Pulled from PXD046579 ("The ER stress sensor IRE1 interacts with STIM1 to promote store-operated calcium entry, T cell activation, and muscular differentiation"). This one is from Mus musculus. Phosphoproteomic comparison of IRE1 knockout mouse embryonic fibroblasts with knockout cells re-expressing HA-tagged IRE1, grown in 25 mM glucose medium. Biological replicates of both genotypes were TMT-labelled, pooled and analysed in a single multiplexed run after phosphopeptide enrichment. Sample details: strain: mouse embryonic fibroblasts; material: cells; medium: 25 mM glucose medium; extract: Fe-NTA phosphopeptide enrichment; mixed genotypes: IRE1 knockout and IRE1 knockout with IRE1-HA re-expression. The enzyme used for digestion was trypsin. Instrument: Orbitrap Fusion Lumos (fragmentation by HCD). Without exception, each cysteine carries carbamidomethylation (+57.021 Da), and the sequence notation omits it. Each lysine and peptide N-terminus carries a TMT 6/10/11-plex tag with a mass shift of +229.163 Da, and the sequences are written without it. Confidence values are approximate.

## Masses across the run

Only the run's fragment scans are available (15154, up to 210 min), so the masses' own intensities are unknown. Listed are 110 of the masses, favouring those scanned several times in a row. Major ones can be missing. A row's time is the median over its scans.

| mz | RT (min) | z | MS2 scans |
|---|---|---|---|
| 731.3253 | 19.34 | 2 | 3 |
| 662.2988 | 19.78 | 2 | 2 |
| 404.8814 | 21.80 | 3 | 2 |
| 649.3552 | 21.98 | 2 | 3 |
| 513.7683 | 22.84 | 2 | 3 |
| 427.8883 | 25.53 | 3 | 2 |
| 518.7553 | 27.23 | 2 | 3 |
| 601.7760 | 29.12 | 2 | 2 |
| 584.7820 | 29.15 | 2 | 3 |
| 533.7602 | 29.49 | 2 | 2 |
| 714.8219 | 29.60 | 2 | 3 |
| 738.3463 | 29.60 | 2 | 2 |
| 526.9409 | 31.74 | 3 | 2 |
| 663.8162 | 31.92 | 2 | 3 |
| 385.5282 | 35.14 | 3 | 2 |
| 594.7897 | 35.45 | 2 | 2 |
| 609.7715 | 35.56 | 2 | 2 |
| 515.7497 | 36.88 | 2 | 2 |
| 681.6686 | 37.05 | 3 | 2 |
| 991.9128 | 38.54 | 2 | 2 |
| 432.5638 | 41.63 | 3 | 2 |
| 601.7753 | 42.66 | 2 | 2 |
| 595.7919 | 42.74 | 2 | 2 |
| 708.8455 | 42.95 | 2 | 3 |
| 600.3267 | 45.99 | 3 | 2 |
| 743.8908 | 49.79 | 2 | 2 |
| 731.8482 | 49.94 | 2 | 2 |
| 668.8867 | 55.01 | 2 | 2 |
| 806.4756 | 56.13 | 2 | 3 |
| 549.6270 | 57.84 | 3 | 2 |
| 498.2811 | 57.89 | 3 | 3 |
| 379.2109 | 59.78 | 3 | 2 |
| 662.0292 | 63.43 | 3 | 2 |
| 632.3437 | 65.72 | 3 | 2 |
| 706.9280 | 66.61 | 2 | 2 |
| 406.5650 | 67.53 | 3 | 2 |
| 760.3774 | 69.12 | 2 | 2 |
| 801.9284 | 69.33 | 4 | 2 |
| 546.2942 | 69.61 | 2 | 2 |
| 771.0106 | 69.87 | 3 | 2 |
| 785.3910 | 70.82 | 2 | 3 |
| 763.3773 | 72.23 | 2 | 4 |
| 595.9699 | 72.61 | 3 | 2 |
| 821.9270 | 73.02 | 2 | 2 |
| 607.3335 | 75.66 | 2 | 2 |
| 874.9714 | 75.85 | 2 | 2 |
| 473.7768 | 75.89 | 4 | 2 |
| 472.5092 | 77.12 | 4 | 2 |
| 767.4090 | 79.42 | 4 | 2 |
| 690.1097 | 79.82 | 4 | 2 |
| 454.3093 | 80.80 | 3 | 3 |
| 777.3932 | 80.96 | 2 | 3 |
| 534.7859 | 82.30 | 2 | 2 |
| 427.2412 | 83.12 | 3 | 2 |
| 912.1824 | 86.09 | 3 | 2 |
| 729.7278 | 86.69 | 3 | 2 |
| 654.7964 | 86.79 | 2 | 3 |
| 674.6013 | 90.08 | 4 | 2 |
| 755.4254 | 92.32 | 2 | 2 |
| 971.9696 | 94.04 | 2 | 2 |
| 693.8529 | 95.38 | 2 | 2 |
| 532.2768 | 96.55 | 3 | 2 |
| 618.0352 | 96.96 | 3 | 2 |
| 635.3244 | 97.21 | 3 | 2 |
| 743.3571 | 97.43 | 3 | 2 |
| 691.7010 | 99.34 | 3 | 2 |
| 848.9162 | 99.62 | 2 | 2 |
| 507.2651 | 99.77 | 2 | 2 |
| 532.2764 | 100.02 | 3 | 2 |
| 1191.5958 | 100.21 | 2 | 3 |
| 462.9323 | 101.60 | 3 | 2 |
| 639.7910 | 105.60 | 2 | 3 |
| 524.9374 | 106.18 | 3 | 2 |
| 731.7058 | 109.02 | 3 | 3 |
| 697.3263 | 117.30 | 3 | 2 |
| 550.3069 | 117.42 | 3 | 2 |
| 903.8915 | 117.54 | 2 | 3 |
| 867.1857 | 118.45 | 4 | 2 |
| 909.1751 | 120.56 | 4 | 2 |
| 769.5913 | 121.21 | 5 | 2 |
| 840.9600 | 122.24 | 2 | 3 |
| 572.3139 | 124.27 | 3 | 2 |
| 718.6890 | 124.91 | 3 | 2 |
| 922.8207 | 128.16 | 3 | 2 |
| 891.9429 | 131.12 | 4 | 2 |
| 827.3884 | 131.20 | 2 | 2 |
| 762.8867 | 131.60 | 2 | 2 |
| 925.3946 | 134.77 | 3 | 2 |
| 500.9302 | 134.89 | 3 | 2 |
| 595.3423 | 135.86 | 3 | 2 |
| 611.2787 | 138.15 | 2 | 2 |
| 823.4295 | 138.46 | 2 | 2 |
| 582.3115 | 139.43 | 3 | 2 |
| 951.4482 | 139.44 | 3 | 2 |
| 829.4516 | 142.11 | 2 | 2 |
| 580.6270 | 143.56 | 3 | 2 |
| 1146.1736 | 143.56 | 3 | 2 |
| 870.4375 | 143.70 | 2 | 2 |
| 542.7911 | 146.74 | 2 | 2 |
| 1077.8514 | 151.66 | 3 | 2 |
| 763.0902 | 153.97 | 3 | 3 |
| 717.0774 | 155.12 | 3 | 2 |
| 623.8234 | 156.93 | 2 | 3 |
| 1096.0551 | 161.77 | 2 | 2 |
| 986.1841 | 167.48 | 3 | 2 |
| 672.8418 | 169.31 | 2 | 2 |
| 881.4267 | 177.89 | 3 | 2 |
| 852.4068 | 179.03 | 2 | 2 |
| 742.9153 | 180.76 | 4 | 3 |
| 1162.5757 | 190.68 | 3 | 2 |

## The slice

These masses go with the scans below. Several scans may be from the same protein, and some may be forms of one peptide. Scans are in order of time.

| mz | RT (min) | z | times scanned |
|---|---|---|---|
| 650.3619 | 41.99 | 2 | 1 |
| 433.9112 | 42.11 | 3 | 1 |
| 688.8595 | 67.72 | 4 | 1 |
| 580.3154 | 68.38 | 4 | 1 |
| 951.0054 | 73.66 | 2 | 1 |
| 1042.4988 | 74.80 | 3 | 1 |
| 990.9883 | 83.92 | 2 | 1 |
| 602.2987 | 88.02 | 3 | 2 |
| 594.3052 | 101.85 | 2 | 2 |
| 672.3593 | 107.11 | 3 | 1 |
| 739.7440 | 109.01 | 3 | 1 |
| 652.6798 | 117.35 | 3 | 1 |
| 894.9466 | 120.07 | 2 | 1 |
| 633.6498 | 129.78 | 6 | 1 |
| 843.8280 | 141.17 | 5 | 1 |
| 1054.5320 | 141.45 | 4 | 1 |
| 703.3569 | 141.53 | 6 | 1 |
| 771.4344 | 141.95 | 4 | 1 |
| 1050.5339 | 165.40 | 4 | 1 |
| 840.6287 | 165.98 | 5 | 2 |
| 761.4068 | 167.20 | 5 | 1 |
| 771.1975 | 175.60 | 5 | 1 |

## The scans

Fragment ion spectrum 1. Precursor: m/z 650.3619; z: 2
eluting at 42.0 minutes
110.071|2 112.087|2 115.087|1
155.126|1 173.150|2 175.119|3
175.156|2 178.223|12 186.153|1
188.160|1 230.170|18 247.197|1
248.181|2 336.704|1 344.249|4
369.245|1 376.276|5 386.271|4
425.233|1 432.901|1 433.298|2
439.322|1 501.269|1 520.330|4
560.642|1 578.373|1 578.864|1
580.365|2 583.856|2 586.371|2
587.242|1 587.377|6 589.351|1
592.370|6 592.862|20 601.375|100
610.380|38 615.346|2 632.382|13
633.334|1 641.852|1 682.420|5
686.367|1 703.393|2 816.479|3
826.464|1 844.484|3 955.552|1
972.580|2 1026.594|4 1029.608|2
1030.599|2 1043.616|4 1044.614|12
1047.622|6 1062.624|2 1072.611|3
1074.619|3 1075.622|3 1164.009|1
Assigned peaks:
376.28: y1
433.30: y2
520.33: y3
386.27: b1
589.35: y4-H3PO4
703.39: y5-H3PO4
816.48: y6-H3PO4
682.42: b4-H3PO4
826.46: b6-H3PO4
601.38: parent-H3PO4^2
641.85: parent-NH3^2
112.09: imm R-NH3
230.17: whole tag
Peptide candidates:
- RINS(ph)SGK (98%)
Source protein: Mesoderm induction early response protein 1 (Mier1, Q5UAK0)

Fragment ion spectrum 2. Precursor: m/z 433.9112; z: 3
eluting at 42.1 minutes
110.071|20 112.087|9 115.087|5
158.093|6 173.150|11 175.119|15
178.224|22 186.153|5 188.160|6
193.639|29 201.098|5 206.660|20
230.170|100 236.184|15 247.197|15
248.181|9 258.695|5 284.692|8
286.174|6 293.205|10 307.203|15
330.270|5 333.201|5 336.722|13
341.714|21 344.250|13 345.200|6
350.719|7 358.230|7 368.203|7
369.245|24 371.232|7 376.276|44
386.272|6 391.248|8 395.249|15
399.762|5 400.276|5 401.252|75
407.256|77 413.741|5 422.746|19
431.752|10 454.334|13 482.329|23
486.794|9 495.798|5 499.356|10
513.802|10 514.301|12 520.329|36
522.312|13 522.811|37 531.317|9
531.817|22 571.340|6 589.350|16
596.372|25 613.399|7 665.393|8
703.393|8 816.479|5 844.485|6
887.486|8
The same neutral mass as scan 1, in a different charge state and at about the same time. The peaks in common include that scan's b1, y1 and y3.
Assigned peaks:
376.28: y1
520.33: y3
386.27: b1
193.64: b1^2
499.36: b2
613.40: b3
307.20: b3^2
589.35: y4-H3PO4
703.39: y5-H3PO4
816.48: y6-H3PO4
482.33: b2-NH3
596.37: b3-NH3
341.71: b4-H3PO4^2
413.74: b6-H3PO4^2
401.25: parent-H3PO4^3
112.09: imm R-NH3
230.17: whole tag
Peptide candidates:
- RINS(ph)SGK (98%)
Source protein: Mesoderm induction early response protein 1 (Mier1, Q5UAK0)

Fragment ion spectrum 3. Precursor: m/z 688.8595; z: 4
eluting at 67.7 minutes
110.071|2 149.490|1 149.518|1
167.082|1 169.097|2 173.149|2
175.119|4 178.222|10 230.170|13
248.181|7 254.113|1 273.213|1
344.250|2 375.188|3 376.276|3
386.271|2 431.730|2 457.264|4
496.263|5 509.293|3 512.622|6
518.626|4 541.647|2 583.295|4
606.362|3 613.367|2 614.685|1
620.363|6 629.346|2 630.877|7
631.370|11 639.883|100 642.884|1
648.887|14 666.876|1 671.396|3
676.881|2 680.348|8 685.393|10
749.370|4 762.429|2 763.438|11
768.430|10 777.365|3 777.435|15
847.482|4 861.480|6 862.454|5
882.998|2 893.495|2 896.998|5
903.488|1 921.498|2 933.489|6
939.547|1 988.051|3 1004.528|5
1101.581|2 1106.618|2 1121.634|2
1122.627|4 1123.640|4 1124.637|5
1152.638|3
Assigned peaks:
175.12: y1
496.26: y4
583.30: y5
680.35: y6
386.27: b1
613.37: b7^2
685.39: b9^2
457.26: b9^3
777.44: b11^2
518.63: b11^3
861.48: b13^2
897.00: b14^2
749.37: y7-H3PO4
375.19: y7-H3PO4^2
862.45: y8-H3PO4
431.73: y8-H3PO4^2
933.49: y9-H3PO4
1004.53: y10-H3PO4
1101.58: y11-H3PO4
676.88: b9-NH3^2
768.43: b11-H2O^2
988.05: b16-H3PO4^2
110.07: imm H
230.17: whole tag
Peptide candidates:
- RKPCPAGSGPSPAALS(ph)PSPSHR (99%)
Source protein: MICAL-like protein 2 (Micall2, Q3TN34)

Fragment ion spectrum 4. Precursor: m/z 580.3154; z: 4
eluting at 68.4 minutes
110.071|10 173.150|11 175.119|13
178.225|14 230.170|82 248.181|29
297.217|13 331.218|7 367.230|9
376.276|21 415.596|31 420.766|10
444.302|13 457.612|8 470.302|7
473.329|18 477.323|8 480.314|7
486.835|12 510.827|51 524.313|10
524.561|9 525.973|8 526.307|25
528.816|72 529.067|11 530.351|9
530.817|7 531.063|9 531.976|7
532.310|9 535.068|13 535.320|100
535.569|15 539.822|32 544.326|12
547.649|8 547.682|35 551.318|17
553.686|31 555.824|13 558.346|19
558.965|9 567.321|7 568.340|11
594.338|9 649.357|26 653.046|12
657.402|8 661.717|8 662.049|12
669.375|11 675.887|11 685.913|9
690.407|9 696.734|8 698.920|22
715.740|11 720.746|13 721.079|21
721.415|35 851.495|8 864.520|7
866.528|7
Assigned peaks:
376.28: y1
297.22: y3^3
415.60: y6^3
331.22: b1
444.30: b2
558.35: b3
657.40: y7-H3PO4^2
530.35: a3
555.82: parent-H3PO4^4
230.17: whole tag
Peptide candidates:
- TLNM(ox)TTS(ph)PEEKRK (85%)
Source protein: GMP synthase [glutamine-hydrolyzing] (Gmps, Q3THK7)

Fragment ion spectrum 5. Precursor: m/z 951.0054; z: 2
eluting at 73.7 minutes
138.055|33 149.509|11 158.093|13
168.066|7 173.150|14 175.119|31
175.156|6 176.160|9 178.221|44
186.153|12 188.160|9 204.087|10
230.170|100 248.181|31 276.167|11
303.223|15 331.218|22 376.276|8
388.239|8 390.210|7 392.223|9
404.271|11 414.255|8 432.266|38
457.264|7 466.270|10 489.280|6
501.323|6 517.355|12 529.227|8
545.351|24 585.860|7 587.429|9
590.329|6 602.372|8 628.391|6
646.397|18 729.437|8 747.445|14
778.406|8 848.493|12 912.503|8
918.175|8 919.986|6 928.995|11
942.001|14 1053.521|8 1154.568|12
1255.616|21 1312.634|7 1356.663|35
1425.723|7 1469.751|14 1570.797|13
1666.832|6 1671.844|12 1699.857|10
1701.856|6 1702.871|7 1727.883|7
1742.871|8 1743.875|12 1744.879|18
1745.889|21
Assigned peaks:
175.12: y1
390.21: y4
489.28: y5
590.33: y6
778.41: y8
1053.52: y11
1154.57: y12
1255.62: y13
1356.66: y14
1469.75: y15
1570.80: y16
331.22: b1
432.27: b2
545.35: b3
646.40: b4
747.45: b5
848.49: b6
158.09: y1-NH3
414.26: b2-H2O
628.39: b4-H2O
729.44: b5-H2O
303.22: a1
404.27: a2
517.36: a3
942.00: parent-H2O^2
230.17: whole tag
Peptide candidates:
- TTITTTTSSSTTVGSAR (99%)
Source protein: Myeloid-associated differentiation marker (Myadm, O35682)

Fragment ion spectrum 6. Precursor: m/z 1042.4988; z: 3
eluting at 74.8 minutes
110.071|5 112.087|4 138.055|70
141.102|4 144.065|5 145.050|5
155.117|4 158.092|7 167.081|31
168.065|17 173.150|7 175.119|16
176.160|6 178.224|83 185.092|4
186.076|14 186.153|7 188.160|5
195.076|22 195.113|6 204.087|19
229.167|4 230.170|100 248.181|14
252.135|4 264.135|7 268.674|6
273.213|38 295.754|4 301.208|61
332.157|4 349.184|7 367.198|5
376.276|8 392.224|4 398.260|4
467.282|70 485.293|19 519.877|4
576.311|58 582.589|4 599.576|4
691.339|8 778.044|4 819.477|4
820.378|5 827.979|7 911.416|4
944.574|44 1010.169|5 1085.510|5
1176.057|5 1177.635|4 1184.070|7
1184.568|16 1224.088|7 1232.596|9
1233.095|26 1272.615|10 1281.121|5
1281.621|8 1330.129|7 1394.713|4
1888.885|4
Assigned peaks:
175.12: y1
349.18: y3
576.31: y6
691.34: y7
820.38: y8
1177.64: y9
1184.07: y21^2
1232.60: y22^2
1281.12: y23^2
301.21: b1
398.26: b2
158.09: y1-NH3
332.16: y3-NH3
1224.09: y22-NH3^2
1272.62: y23-NH3^2
467.28: b3-H3PO4
273.21: a1
367.20: PPTA internal
112.09: imm R-NH3
230.17: whole tag
1184.57: y21^2 isotope
1281.62: y23^2 isotope
Peptide candidates:
- APS(ph)PPPTASNSSNSQSEKEDGAVSSR (80%)
Source protein: Mesoderm induction early response protein 1 (Mier1, Q5UAK0), if the peptide is right

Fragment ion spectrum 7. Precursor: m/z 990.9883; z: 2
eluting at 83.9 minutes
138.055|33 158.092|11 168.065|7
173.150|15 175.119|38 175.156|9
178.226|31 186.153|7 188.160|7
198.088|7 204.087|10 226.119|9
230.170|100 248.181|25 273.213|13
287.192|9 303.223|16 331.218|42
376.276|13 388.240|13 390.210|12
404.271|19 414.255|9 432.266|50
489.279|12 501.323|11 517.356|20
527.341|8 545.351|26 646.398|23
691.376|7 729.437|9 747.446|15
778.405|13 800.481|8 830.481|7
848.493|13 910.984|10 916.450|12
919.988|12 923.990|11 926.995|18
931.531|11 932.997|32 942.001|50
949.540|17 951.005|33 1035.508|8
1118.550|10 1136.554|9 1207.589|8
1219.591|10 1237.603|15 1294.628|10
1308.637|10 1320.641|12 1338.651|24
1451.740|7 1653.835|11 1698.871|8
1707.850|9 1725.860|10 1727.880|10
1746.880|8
Against scan 5, this peptide measures about 79.97 Da heavier. Recurring here: that scan's b3, b4, b5, b6, y1, y4, y5 and y8.
Assigned peaks:
175.12: y1
390.21: y4
489.28: y5
691.38: y7
778.41: y8
331.22: b1
432.27: b2
545.35: b3
646.40: b4
747.45: b5
848.49: b6
949.54: b7
158.09: y1-NH3
1035.51: y11-H3PO4
1136.55: y12-H3PO4
1237.60: y13-H3PO4
1338.65: y14-H3PO4
1451.74: y15-H3PO4
414.26: b2-H2O
527.34: b3-H2O
729.44: b5-H2O
830.48: b6-H2O
931.53: b7-H2O
303.22: a1
404.27: a2
517.36: a3
942.00: parent-H3PO4^2
230.17: whole tag
Peptide candidates:
- TTITTTTSS(ph)STTVGSAR (75%)
- TTITTTTS(ph)SSTTVGSAR (20%)
These differ only in where the modification sits.
Source protein: Myeloid-associated differentiation marker (Myadm, O35682)

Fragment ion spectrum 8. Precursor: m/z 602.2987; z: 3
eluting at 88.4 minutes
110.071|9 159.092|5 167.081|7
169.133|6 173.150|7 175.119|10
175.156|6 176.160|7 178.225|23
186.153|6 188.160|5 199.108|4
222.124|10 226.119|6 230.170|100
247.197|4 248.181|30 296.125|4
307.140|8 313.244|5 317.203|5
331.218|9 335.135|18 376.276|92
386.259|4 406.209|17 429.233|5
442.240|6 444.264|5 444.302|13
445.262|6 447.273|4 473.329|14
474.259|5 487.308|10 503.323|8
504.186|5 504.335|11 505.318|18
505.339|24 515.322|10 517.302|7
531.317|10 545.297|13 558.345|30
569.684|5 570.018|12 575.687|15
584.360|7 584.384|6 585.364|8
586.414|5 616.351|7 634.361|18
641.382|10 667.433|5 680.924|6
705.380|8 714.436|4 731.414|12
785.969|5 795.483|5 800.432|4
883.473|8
Relative to scan 4, this peptide measures about 513.36 Da lighter. Recurring here: scan 4's b1, b2, b3 and y1.
Assigned peaks:
376.28: y1
505.32: y2
634.36: y3
731.41: y4
331.22: b1
444.30: b2
558.35: b3
705.38: b4
487.31: y2-H2O
616.35: y3-H2O
800.43: y5-H3PO4
641.38: b4-CH4SO
230.17: whole tag
Peptide candidates:
- TLNM(ox)TTS(ph)PEEK (90%)
- TLNM(ox)T(ph)TSPEEK (5%)
- TLNM(ox)TT(ph)SPEEK (5%)
These differ only in where the modification sits.
Source protein: GMP synthase [glutamine-hydrolyzing] (Gmps, Q3THK7)

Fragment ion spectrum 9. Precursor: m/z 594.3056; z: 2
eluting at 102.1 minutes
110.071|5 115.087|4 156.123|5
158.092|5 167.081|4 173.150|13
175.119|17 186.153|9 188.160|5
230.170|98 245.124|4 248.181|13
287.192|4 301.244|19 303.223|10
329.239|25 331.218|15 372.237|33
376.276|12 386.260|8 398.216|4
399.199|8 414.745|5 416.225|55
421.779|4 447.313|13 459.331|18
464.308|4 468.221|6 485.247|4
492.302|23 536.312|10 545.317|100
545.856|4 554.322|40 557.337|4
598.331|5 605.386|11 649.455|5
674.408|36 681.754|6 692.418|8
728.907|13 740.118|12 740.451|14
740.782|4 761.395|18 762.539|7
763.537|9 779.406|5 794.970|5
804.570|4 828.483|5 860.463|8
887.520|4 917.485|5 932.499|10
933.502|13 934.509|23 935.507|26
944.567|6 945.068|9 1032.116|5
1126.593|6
Assigned peaks:
175.12: y1
416.23: y4
329.24: b1
492.30: b2
605.39: b3
158.09: y1-NH3
245.12: y2-NH3
398.22: y4-H2O
399.20: y4-NH3
485.25: y5-H3PO4
598.33: y6-H3PO4
761.40: y7-H3PO4
674.41: b4-H3PO4
828.48: b6-H3PO4
301.24: a1
464.31: a2
545.32: parent-H3PO4^2
230.17: whole tag
Peptide candidates:
- VYLS(ph)PGSR (99%)
Source protein: Cyclin-dependent kinase inhibitor 1 (Cdkn1a, P39689)

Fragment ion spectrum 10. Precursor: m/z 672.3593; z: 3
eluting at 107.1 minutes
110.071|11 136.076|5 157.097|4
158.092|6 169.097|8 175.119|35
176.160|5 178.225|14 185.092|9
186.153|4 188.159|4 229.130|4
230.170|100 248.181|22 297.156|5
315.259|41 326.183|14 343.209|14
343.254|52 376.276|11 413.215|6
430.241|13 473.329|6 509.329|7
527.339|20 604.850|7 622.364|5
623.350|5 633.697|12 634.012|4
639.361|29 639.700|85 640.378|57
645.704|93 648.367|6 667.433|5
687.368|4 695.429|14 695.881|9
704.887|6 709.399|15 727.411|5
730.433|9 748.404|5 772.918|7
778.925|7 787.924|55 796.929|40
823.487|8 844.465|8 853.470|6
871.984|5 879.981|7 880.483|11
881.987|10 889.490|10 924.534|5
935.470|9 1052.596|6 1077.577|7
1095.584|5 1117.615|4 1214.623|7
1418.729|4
Assigned peaks:
175.12: y1
343.21: y3
430.24: y4
640.38: y6
343.25: b1
527.34: b3
695.43: b5
823.49: b6
924.53: b7
1052.60: b8
604.85: b9^2
158.09: y1-NH3
229.13: y2-NH3
326.18: y3-NH3
413.22: y4-NH3
622.36: y6-H2O
623.35: y6-NH3
709.40: y7-H3PO4
695.88: y13-H3PO4^2
787.92: y15-H3PO4^2
509.33: b3-H2O
639.36: b10-H3PO4^2
871.98: b15-H3PO4^2
315.26: a1
667.43: a5
639.70: parent-H3PO4^3
157.10: PS-CO internal
169.10: PA internal
185.09: PS internal
297.16: PAQ internal
230.17: whole tag
Peptide candidates:
- LPSPAQTQRS(ph)PLSPAR (99%)
Source protein: MICAL-like protein 2 (Micall2, Q3TN34)

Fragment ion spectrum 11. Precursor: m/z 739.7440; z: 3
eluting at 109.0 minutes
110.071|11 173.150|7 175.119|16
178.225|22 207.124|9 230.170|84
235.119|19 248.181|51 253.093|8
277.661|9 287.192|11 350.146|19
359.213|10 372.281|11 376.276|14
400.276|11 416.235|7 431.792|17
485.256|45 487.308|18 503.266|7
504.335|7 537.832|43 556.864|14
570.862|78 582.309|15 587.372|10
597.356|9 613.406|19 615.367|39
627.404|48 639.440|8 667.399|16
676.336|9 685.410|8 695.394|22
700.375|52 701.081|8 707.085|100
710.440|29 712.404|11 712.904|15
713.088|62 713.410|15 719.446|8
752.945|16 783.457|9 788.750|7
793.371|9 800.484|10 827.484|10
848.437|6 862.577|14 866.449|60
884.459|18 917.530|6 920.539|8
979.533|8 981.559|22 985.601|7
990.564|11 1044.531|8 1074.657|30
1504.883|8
Assigned peaks:
175.12: y1
700.38: y6
287.19: b1
400.28: b2
487.31: b3
615.37: b4
783.46: b6
570.86: b7^2
627.40: b8^2
866.45: y8-H3PO4
979.53: y9-H3PO4
1504.88: y12-H3PO4
752.95: y12-H3PO4^2
597.36: b4-H2O
695.39: b5-NH3
710.44: b10-H3PO4^2
372.28: a2
587.37: a4
707.09: parent-H3PO4^3
639.44: PAKL internal
230.17: whole tag
Peptide candidates:
- GLSQPAKLPS(ph)PAQTQR (99%)
Source protein: MICAL-like protein 2 (Micall2, Q3TN34)

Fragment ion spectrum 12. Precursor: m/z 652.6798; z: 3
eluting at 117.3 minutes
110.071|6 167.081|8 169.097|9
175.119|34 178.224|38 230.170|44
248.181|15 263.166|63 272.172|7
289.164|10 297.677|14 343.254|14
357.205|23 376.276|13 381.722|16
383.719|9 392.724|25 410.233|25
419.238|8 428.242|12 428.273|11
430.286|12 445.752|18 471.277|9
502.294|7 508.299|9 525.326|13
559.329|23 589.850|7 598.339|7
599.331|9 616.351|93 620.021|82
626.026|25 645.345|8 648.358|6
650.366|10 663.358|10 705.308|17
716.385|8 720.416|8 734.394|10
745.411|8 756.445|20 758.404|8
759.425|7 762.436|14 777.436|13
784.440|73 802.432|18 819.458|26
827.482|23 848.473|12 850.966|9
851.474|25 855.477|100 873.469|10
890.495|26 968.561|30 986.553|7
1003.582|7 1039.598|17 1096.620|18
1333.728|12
Assigned peaks:
175.12: y1
428.27: y3
525.33: y4
263.17: y4^2
343.25: b1
430.29: b2
559.33: b3
616.35: b4
784.44: b6
855.48: b7
968.56: b8
1039.60: b9
1096.62: b10
508.30: y4-NH3
297.68: y5-H3PO4^2
762.44: y7-H3PO4
381.72: y7-H3PO4^2
819.46: y8-H3PO4
410.23: y8-H3PO4^2
890.50: y9-H3PO4
445.75: y9-H3PO4^2
1003.58: y10-H3PO4
502.29: y10-H3PO4^2
650.37: y14-H3PO4^2
758.40: y16-H3PO4^2
598.34: b4-H2O
1333.73: b13-H3PO4
756.45: a6
827.48: a7
620.02: parent-H3PO4^3
169.10: PA internal
230.17: whole tag
Peptide candidates:
- LSEGPAALAGPAS(ph)PPRR (99%)
Source protein: AP-4 complex accessory subunit RUSC2 (Rusc2, Q80U22)

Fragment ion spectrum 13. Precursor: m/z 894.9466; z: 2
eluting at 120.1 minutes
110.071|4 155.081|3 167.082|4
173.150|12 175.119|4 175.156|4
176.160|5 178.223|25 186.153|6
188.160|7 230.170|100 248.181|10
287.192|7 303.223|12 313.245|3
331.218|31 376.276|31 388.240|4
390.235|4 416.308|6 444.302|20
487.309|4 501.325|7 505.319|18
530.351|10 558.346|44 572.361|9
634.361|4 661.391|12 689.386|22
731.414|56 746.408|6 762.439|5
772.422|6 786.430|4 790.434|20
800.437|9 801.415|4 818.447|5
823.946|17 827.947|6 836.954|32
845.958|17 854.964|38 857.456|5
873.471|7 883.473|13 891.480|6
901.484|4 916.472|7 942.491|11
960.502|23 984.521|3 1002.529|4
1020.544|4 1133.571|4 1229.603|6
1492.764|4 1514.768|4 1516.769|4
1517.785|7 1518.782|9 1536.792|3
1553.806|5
Against scan 8, this peptide measures about 16.00 Da lighter. The peaks in common include that scan's b1, b2, b3, y1, y2, y3 and y4. Shifted by that mass: scan 8's b4 to 689.39.
Assigned peaks:
376.28: y1
505.32: y2
634.36: y3
731.41: y4
331.22: b1
444.30: b2
558.35: b3
689.39: b4
790.43: b5
891.48: b6
487.31: y2-H2O
800.44: y5-H3PO4
901.48: y6-H3PO4
1002.53: y7-H3PO4
1133.57: y8-H3PO4
772.42: b5-H2O
873.47: b6-H2O
960.50: b7-H3PO4
303.22: a1
416.31: a2
530.35: a3
661.39: a4
762.44: a5
845.96: parent-H3PO4^2
230.17: whole tag
Peptide candidates:
- TLNMTTS(ph)PEEK (95%)
Source protein: GMP synthase [glutamine-hydrolyzing] (Gmps, Q3THK7)

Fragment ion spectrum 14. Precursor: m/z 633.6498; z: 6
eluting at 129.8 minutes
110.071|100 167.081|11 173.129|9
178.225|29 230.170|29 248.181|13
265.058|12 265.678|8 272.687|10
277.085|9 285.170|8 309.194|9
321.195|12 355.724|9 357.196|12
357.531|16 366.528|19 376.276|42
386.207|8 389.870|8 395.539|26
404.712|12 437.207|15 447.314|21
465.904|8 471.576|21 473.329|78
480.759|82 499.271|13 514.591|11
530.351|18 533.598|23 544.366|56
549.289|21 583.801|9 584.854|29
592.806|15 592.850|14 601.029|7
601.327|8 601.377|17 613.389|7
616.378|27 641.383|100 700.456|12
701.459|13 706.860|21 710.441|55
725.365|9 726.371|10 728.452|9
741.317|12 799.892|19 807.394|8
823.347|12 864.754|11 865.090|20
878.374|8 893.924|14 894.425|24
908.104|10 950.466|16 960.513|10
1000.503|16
Assigned peaks:
376.28: y1
447.31: y2
544.37: y3
272.69: y3^2
404.71: y5^2
960.51: b6
480.76: b6^2
549.29: b7^2
366.53: b7^3
592.81: b8^2
395.54: b8^3
706.86: b10^2
471.58: b10^3
514.59: b11^3
799.89: b12^2
533.60: b12^3
893.92: b14^2
950.47: b15^2
613.39: y4-H3PO4
710.44: y5-H3PO4
355.72: y5-H3PO4^2
583.80: b8-H2O^2
265.06: PS(ph) internal
110.07: imm H
230.17: whole tag
894.43: b14^2 isotope
Peptide candidates:
- RPFTNDHSLDEGMGLVHSNTATEHIPS(ph)PAK (90%)
Source protein: Hydroxymethylglutaryl-CoA synthase, cytoplasmic (Hmgcs1, Q8JZK9)

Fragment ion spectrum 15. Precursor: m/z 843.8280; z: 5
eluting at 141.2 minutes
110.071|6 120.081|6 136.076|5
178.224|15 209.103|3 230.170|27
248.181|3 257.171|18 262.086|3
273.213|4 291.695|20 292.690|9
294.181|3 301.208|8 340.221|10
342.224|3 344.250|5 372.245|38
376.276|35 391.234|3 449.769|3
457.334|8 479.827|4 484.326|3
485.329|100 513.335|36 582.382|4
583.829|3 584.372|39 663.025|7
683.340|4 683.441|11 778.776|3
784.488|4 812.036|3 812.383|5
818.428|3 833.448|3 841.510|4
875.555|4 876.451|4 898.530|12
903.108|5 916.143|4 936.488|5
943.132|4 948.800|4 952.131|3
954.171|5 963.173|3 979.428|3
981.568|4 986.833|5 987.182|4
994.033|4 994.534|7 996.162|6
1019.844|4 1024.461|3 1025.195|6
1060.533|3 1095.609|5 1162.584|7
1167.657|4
Assigned peaks:
376.28: y1
513.34: y2
257.17: y2^2
584.37: y3
292.69: y3^2
683.44: y4
342.22: y4^2
784.49: y5
841.51: y6
898.53: y7
449.77: y7^2
903.11: y23^3
301.21: b1
372.25: b2
485.33: b3
582.38: b4
875.56: b7
1167.66: b9
981.57: y8-CH4SO
1095.61: y9-CH4SO
994.03: b16-H3PO4^2
273.21: a1
344.25: a2
457.33: a3
209.10: AH internal
262.09: NM(ox) internal
294.18: PPV internal
391.23: PPPV internal
683.34: PPPVYE internal
110.07: imm H
120.08: imm F
136.08: imm Y
230.17: whole tag
994.53: b16-H3PO4^2 isotope
Peptide candidates:
- AAIPPPVYEEPDRPRS(ph)PTGPSNSFLANM(ox)GGTVAHK (75%)
Source protein: Splicing factor 45 (Rbm17, Q8JZX4), if the peptide is right

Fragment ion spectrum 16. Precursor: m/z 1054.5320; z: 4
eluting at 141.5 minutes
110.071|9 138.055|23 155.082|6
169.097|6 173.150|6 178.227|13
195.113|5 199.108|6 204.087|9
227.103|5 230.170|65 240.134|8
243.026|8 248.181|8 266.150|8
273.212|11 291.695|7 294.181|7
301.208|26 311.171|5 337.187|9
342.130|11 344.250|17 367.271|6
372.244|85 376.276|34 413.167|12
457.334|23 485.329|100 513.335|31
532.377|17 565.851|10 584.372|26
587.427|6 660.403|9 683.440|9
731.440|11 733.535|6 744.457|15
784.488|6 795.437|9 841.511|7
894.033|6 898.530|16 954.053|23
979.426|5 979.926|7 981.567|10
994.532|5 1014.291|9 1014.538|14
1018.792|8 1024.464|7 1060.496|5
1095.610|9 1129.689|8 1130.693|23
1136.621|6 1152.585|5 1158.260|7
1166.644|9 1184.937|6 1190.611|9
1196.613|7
Assigned peaks:
376.28: y1
513.34: y2
584.37: y3
683.44: y4
784.49: y5
841.51: y6
898.53: y7
301.21: b1
372.24: b2
485.33: b3
981.57: y8-CH4SO
1095.61: y9-CH4SO
1166.64: y10-CH4SO
273.21: a1
344.25: a2
457.33: a3
155.08: GP internal
195.11: PP internal
199.11: PT internal
227.10: EP internal
294.18: PPV internal
342.13: EPD internal
110.07: imm H
230.17: whole tag
Peptide candidates:
- AAIPPPVYEEPDRPRS(ph)PTGPSNSFLANM(ox)GGTVAHK (50%)
- AAIPPPVYEEPDRPRSPTGPS(ph)NSFLANM(ox)GGTVAHK (10%)
- AAIPPPVYEEPDRPRSPTGPSNS(ph)FLANM(ox)GGTVAHK (10%)
- AAIPPPVYEEPDRPRSPT(ph)GPSNSFLANM(ox)GGTVAHK (5%)
These differ only in where the modification sits.
Source protein: Splicing factor 45 (Rbm17, Q8JZX4)

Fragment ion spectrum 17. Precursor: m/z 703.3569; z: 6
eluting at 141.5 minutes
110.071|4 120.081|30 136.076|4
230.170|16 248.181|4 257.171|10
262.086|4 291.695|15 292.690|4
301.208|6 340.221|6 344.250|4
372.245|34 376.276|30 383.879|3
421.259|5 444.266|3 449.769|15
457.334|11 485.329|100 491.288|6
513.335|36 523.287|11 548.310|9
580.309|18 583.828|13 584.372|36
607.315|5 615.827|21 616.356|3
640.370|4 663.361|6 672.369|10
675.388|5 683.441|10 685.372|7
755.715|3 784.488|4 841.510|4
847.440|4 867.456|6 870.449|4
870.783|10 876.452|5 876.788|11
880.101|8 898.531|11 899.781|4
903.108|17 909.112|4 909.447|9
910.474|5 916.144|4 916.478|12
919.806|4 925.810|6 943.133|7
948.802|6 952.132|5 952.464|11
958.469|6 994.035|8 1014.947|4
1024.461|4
Assigned peaks:
376.28: y1
513.34: y2
257.17: y2^2
584.37: y3
292.69: y3^2
683.44: y4
784.49: y5
841.51: y6
421.26: y6^2
898.53: y7
449.77: y7^2
523.29: y8^2
580.31: y9^2
615.83: y10^2
672.37: y11^2
903.11: y23^3
301.21: b1
372.25: b2
485.33: b3
880.10: b22^3
909.11: b23^3
491.29: y8-CH4SO^2
548.31: y9-CH4SO^2
583.83: y10-CH4SO^2
607.32: y10-NH3^2
640.37: y11-CH4SO^2
663.36: y11-H2O^2
994.04: b16-H3PO4^2
344.25: a2
457.33: a3
262.09: NM(ox) internal
110.07: imm H
120.08: imm F
136.08: imm Y
230.17: whole tag
909.45: b23^3 isotope
Peptide candidates:
- AAIPPPVYEEPDRPRS(ph)PTGPSNSFLANM(ox)GGTVAHK (80%)
- AAIPPPVYEEPDRPRSPTGPSNS(ph)FLANM(ox)GGTVAHK (5%)
- AAIPPPVYEEPDRPRSPTGPS(ph)NSFLANM(ox)GGTVAHK (5%)
These differ only in where the modification sits.
Source protein: Splicing factor 45 (Rbm17, Q8JZX4)

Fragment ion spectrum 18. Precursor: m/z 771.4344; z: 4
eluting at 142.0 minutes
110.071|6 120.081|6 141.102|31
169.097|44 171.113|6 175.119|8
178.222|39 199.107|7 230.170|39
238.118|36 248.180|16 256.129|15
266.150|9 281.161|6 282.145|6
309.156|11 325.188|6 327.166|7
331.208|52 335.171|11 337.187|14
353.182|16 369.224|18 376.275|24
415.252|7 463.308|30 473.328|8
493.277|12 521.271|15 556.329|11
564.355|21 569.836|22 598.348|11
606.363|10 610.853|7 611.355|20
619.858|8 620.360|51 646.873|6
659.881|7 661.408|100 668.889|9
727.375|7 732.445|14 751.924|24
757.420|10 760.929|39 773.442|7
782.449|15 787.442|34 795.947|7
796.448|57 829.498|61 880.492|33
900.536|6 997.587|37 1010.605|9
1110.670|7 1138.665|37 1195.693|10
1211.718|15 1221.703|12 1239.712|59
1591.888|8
Assigned peaks:
376.28: y1
463.31: y2
564.36: y3
661.41: y4
331.21: y4^2
732.45: y5
829.50: y6
415.25: y6^2
900.54: y7
997.59: y8
1010.61: b4
1138.67: b5
569.84: b5^2
1239.71: b6
620.36: b6^2
668.89: b7^2
760.93: b9^2
1591.89: b10
796.45: b10^2
880.49: b12^2
1221.70: b6-H2O
611.36: b6-H2O^2
659.88: b7-H2O^2
751.92: b9-H2O^2
787.44: b10-H2O^2
1110.67: a5
1211.72: a6
141.10: AP-CO internal
169.10: AP internal
171.11: TP-CO internal
199.11: TP internal
238.12: PSA-H2O internal
256.13: PSA internal
266.15: PAP internal
282.15: PPS internal
309.16: QTP-H2O internal
327.17: QTP internal
337.19: APAP internal
353.18: PPSA internal
521.27: PPSAPA internal
120.08: imm F
230.17: whole tag
Peptide candidates:
- EKFFQTPPSAPAPASAPAPAPTSK (98%)
Source protein: MICAL-like protein 2 (Micall2, Q3TN34)

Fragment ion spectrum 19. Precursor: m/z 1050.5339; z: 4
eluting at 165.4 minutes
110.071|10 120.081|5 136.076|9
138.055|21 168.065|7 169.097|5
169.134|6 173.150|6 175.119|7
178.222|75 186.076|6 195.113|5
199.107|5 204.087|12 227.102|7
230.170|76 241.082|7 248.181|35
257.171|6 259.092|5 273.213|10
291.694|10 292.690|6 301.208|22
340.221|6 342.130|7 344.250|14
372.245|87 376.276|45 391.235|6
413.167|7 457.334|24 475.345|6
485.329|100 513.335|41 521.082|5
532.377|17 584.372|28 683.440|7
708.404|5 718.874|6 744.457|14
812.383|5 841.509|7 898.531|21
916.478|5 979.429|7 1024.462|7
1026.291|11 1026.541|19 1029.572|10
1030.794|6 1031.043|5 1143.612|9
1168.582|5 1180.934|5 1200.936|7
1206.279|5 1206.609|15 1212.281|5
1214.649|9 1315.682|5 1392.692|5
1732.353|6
Assigned peaks:
376.28: y1
513.34: y2
257.17: y2^2
584.37: y3
292.69: y3^2
683.44: y4
841.51: y6
898.53: y7
1029.57: y8
1143.61: y9
1214.65: y10
301.21: b1
372.25: b2
485.33: b3
273.21: a1
344.25: a2
457.33: a3
195.11: PP internal
199.11: PT internal
227.10: EP internal
241.08: EE-H2O internal
259.09: EE internal
342.13: EPD internal
391.24: PPPV internal
110.07: imm H
120.08: imm F
136.08: imm Y
230.17: whole tag
Peptide candidates:
- AAIPPPVYEEPDRPRS(ph)PTGPSNSFLANMGGTVAHK (50%)
- AAIPPPVYEEPDRPRSPTGPS(ph)NSFLANMGGTVAHK (10%)
- AAIPPPVYEEPDRPRSPTGPSNS(ph)FLANMGGTVAHK (10%)
- AAIPPPVY(ph)EEPDRPRSPTGPSNSFLANMGGTVAHK (5%)
These differ only in where the modification sits.
Source protein: Splicing factor 45 (Rbm17, Q8JZX4), if the peptide is right

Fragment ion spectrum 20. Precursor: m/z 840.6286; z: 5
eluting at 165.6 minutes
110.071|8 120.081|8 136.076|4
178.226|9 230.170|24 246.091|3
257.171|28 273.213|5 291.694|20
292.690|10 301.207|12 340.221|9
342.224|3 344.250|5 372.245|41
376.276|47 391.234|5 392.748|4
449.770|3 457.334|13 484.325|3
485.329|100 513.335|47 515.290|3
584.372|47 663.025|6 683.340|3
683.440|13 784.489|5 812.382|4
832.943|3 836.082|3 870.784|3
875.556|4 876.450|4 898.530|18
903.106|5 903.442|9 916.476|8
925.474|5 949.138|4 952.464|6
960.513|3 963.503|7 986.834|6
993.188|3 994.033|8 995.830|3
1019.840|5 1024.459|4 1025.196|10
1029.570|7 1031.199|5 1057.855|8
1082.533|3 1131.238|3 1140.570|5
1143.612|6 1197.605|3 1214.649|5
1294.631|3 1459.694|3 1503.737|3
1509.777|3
Assigned peaks:
376.28: y1
513.34: y2
257.17: y2^2
584.37: y3
292.69: y3^2
683.44: y4
342.22: y4^2
784.49: y5
392.75: y5^2
898.53: y7
449.77: y7^2
1029.57: y8
515.29: y8^2
1143.61: y9
1214.65: y10
301.21: b1
372.25: b2
485.33: b3
875.56: b7
832.94: b13^2
995.83: b25^3
994.03: b16-H3PO4^2
273.21: a1
344.25: a2
457.33: a3
246.09: NM internal
391.23: PPPV internal
683.34: PPPVYE internal
110.07: imm H
120.08: imm F
136.08: imm Y
230.17: whole tag
Peptide candidates:
- AAIPPPVYEEPDRPRS(ph)PTGPSNSFLANMGGTVAHK (80%)
Source protein: Splicing factor 45 (Rbm17, Q8JZX4), if the peptide is right

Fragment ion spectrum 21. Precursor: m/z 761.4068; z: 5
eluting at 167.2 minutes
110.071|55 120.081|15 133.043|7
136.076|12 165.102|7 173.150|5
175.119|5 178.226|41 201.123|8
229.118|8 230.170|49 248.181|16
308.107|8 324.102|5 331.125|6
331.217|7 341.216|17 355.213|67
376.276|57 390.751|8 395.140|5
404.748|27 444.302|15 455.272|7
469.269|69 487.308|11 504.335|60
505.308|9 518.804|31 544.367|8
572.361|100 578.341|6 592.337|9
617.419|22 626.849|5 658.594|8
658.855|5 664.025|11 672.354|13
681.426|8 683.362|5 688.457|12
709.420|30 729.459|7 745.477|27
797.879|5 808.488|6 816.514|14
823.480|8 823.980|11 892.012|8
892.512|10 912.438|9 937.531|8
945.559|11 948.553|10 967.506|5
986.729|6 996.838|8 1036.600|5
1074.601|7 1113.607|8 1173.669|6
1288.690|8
Assigned peaks:
376.28: y1
504.34: y2
617.42: y3
688.46: y4
745.48: y5
816.51: y6
945.56: y7
1074.60: y8
1173.67: y9
1288.69: y10
823.48: y11^2
892.01: y12^2
948.55: y13^2
1113.61: y16^2
331.22: b1
444.30: b2
572.36: b3
709.42: b4
355.21: b4^2
808.49: b5
404.75: b5^2
937.53: b6
469.27: b6^2
1036.60: b7
518.80: b7^2
592.34: b8^2
672.35: b9^2
487.31: y2-NH3
544.37: a3
681.43: a4
201.12: VE-CO internal
229.12: VE internal
308.11: FC internal
324.10: CY internal
331.13: SQD internal
395.14: CYA internal
110.07: imm H
120.08: imm F
133.04: imm C(cam)
136.08: imm Y
230.17: whole tag
823.98: y11^2 isotope
892.51: y12^2 isotope
Peptide candidates:
- TIQHVEVFCYASQDLHKDVEEAGALQK (99%)
Source protein: Rab proteins geranylgeranyltransferase component A 1 (Chm, Q9QXG2)

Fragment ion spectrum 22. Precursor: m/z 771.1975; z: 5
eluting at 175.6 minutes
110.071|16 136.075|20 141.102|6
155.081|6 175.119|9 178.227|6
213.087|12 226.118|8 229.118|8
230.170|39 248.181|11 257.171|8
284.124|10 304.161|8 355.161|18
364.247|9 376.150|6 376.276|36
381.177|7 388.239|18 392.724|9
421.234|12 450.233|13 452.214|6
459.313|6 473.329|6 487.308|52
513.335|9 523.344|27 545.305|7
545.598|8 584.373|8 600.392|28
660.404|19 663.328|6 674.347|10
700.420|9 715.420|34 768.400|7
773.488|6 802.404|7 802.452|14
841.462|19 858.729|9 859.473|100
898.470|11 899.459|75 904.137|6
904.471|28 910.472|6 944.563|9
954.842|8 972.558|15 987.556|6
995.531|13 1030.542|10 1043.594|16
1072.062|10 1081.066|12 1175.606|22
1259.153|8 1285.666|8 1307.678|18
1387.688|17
Assigned peaks:
175.12: y1
545.31: y4
674.35: y5
802.40: y6
899.46: y7
450.23: y7^2
1175.61: y9
1387.69: y11
995.53: y16^2
388.24: b2
487.31: b3
600.39: b4
715.42: b5
802.45: b6
859.47: b7
972.56: b8
1043.59: b9
841.46: b7-H2O
459.31: a3
944.56: a8
155.08: PG internal
213.09: PD internal
226.12: PQ internal
229.12: LD internal
284.12: PGE internal
355.16: PQE internal
376.15: PDY internal
381.18: PPGE internal
452.21: PPGEA internal
110.07: imm H
136.08: imm Y
230.17: whole tag
Peptide candidates:
- SAVLDSGLAPPGEAVTS(ph)PVRLHPDYIPQEELQR via the M+1 peak (85%)
- SAVLDSGLAPPGEAVT(ph)SPVRLHPDYIPQEELQR via the M+1 peak (10%)
These differ only in where the modification sits.
Source protein: MICAL-like protein 2 (Micall2, Q3TN34)

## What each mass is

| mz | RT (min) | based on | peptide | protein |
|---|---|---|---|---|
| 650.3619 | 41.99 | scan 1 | RINS(ph)SGK | Mier1 |
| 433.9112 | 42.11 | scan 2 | RINS(ph)SGK | Mier1 |
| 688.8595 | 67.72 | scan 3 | RKPCPAGSGPSPAALS(ph)PSPSHR | Micall2 |
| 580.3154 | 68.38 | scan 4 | TLNM(ox)TTS(ph)PEEKRK | Gmps |
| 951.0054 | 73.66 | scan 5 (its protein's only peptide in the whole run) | TTITTTTSSSTTVGSAR | Myadm (rests on one peptide) |
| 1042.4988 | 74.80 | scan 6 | APS(ph)PPPTASNSSNSQSEKEDGAVSSR (uncertain) | Mier1, if the peptide is right |
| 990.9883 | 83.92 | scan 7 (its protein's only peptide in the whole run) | TTITTTTSS(ph)STTVGSAR (site uncertain) | Myadm (rests on one peptide) |
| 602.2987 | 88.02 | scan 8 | TLNM(ox)TTS(ph)PEEK (site uncertain) | Gmps |
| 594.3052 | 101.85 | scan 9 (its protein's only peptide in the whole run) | VYLS(ph)PGSR | Cdkn1a (rests on one peptide) |
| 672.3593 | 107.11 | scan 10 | LPSPAQTQRS(ph)PLSPAR | Micall2 |
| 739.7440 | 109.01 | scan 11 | GLSQPAKLPS(ph)PAQTQR | Micall2 |
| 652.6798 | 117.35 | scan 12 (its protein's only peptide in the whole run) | LSEGPAALAGPAS(ph)PPRR | Rusc2 (rests on one peptide) |
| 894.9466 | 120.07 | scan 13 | TLNMTTS(ph)PEEK | Gmps |
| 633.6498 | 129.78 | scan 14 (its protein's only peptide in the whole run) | RPFTNDHSLDEGMGLVHSNTATEHIPS(ph)PAK | Hmgcs1 (rests on one peptide) |
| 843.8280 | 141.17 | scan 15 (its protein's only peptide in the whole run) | AAIPPPVYEEPDRPRS(ph)PTGPSNSFLANM(ox)GGTVAHK (uncertain) | Rbm17, if the peptide is right (rests on one peptide) |
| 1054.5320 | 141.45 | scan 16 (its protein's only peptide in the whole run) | AAIPPPVYEEPDRPRS(ph)PTGPSNSFLANM(ox)GGTVAHK (site uncertain) | Rbm17 (rests on one peptide) |
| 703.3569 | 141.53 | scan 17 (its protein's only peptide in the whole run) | AAIPPPVYEEPDRPRS(ph)PTGPSNSFLANM(ox)GGTVAHK (site uncertain) | Rbm17 (rests on one peptide) |
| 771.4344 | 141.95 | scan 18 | EKFFQTPPSAPAPASAPAPAPTSK | Micall2 |
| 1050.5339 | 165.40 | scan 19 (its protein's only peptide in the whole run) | AAIPPPVYEEPDRPRS(ph)PTGPSNSFLANMGGTVAHK (uncertain) | Rbm17, if the peptide is right (rests on one peptide) |
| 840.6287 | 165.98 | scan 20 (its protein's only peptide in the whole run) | AAIPPPVYEEPDRPRS(ph)PTGPSNSFLANMGGTVAHK (uncertain) | Rbm17, if the peptide is right (rests on one peptide) |
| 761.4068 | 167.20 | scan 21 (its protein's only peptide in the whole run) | TIQHVEVFCYASQDLHKDVEEAGALQK | Chm (rests on one peptide) |
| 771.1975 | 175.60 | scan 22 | SAVLDSGLAPPGEAVTS(ph)PVRLHPDYIPQEELQR via the M+1 peak (site uncertain) | Micall2 |

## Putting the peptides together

- Scans 3, 10, 11, 18 and 22: 5 peptides of MICAL-like protein 2 (Micall2, Q3TN34). These scans cover residues 134-156, 423-446, 751-772 and 816-848 of its 1009 residues.
- Scans 4, 8 and 13: 2 peptides of GMP synthase [glutamine-hydrolyzing] (Gmps, Q3THK7). These scans cover residues 326-338 of its 693 residues.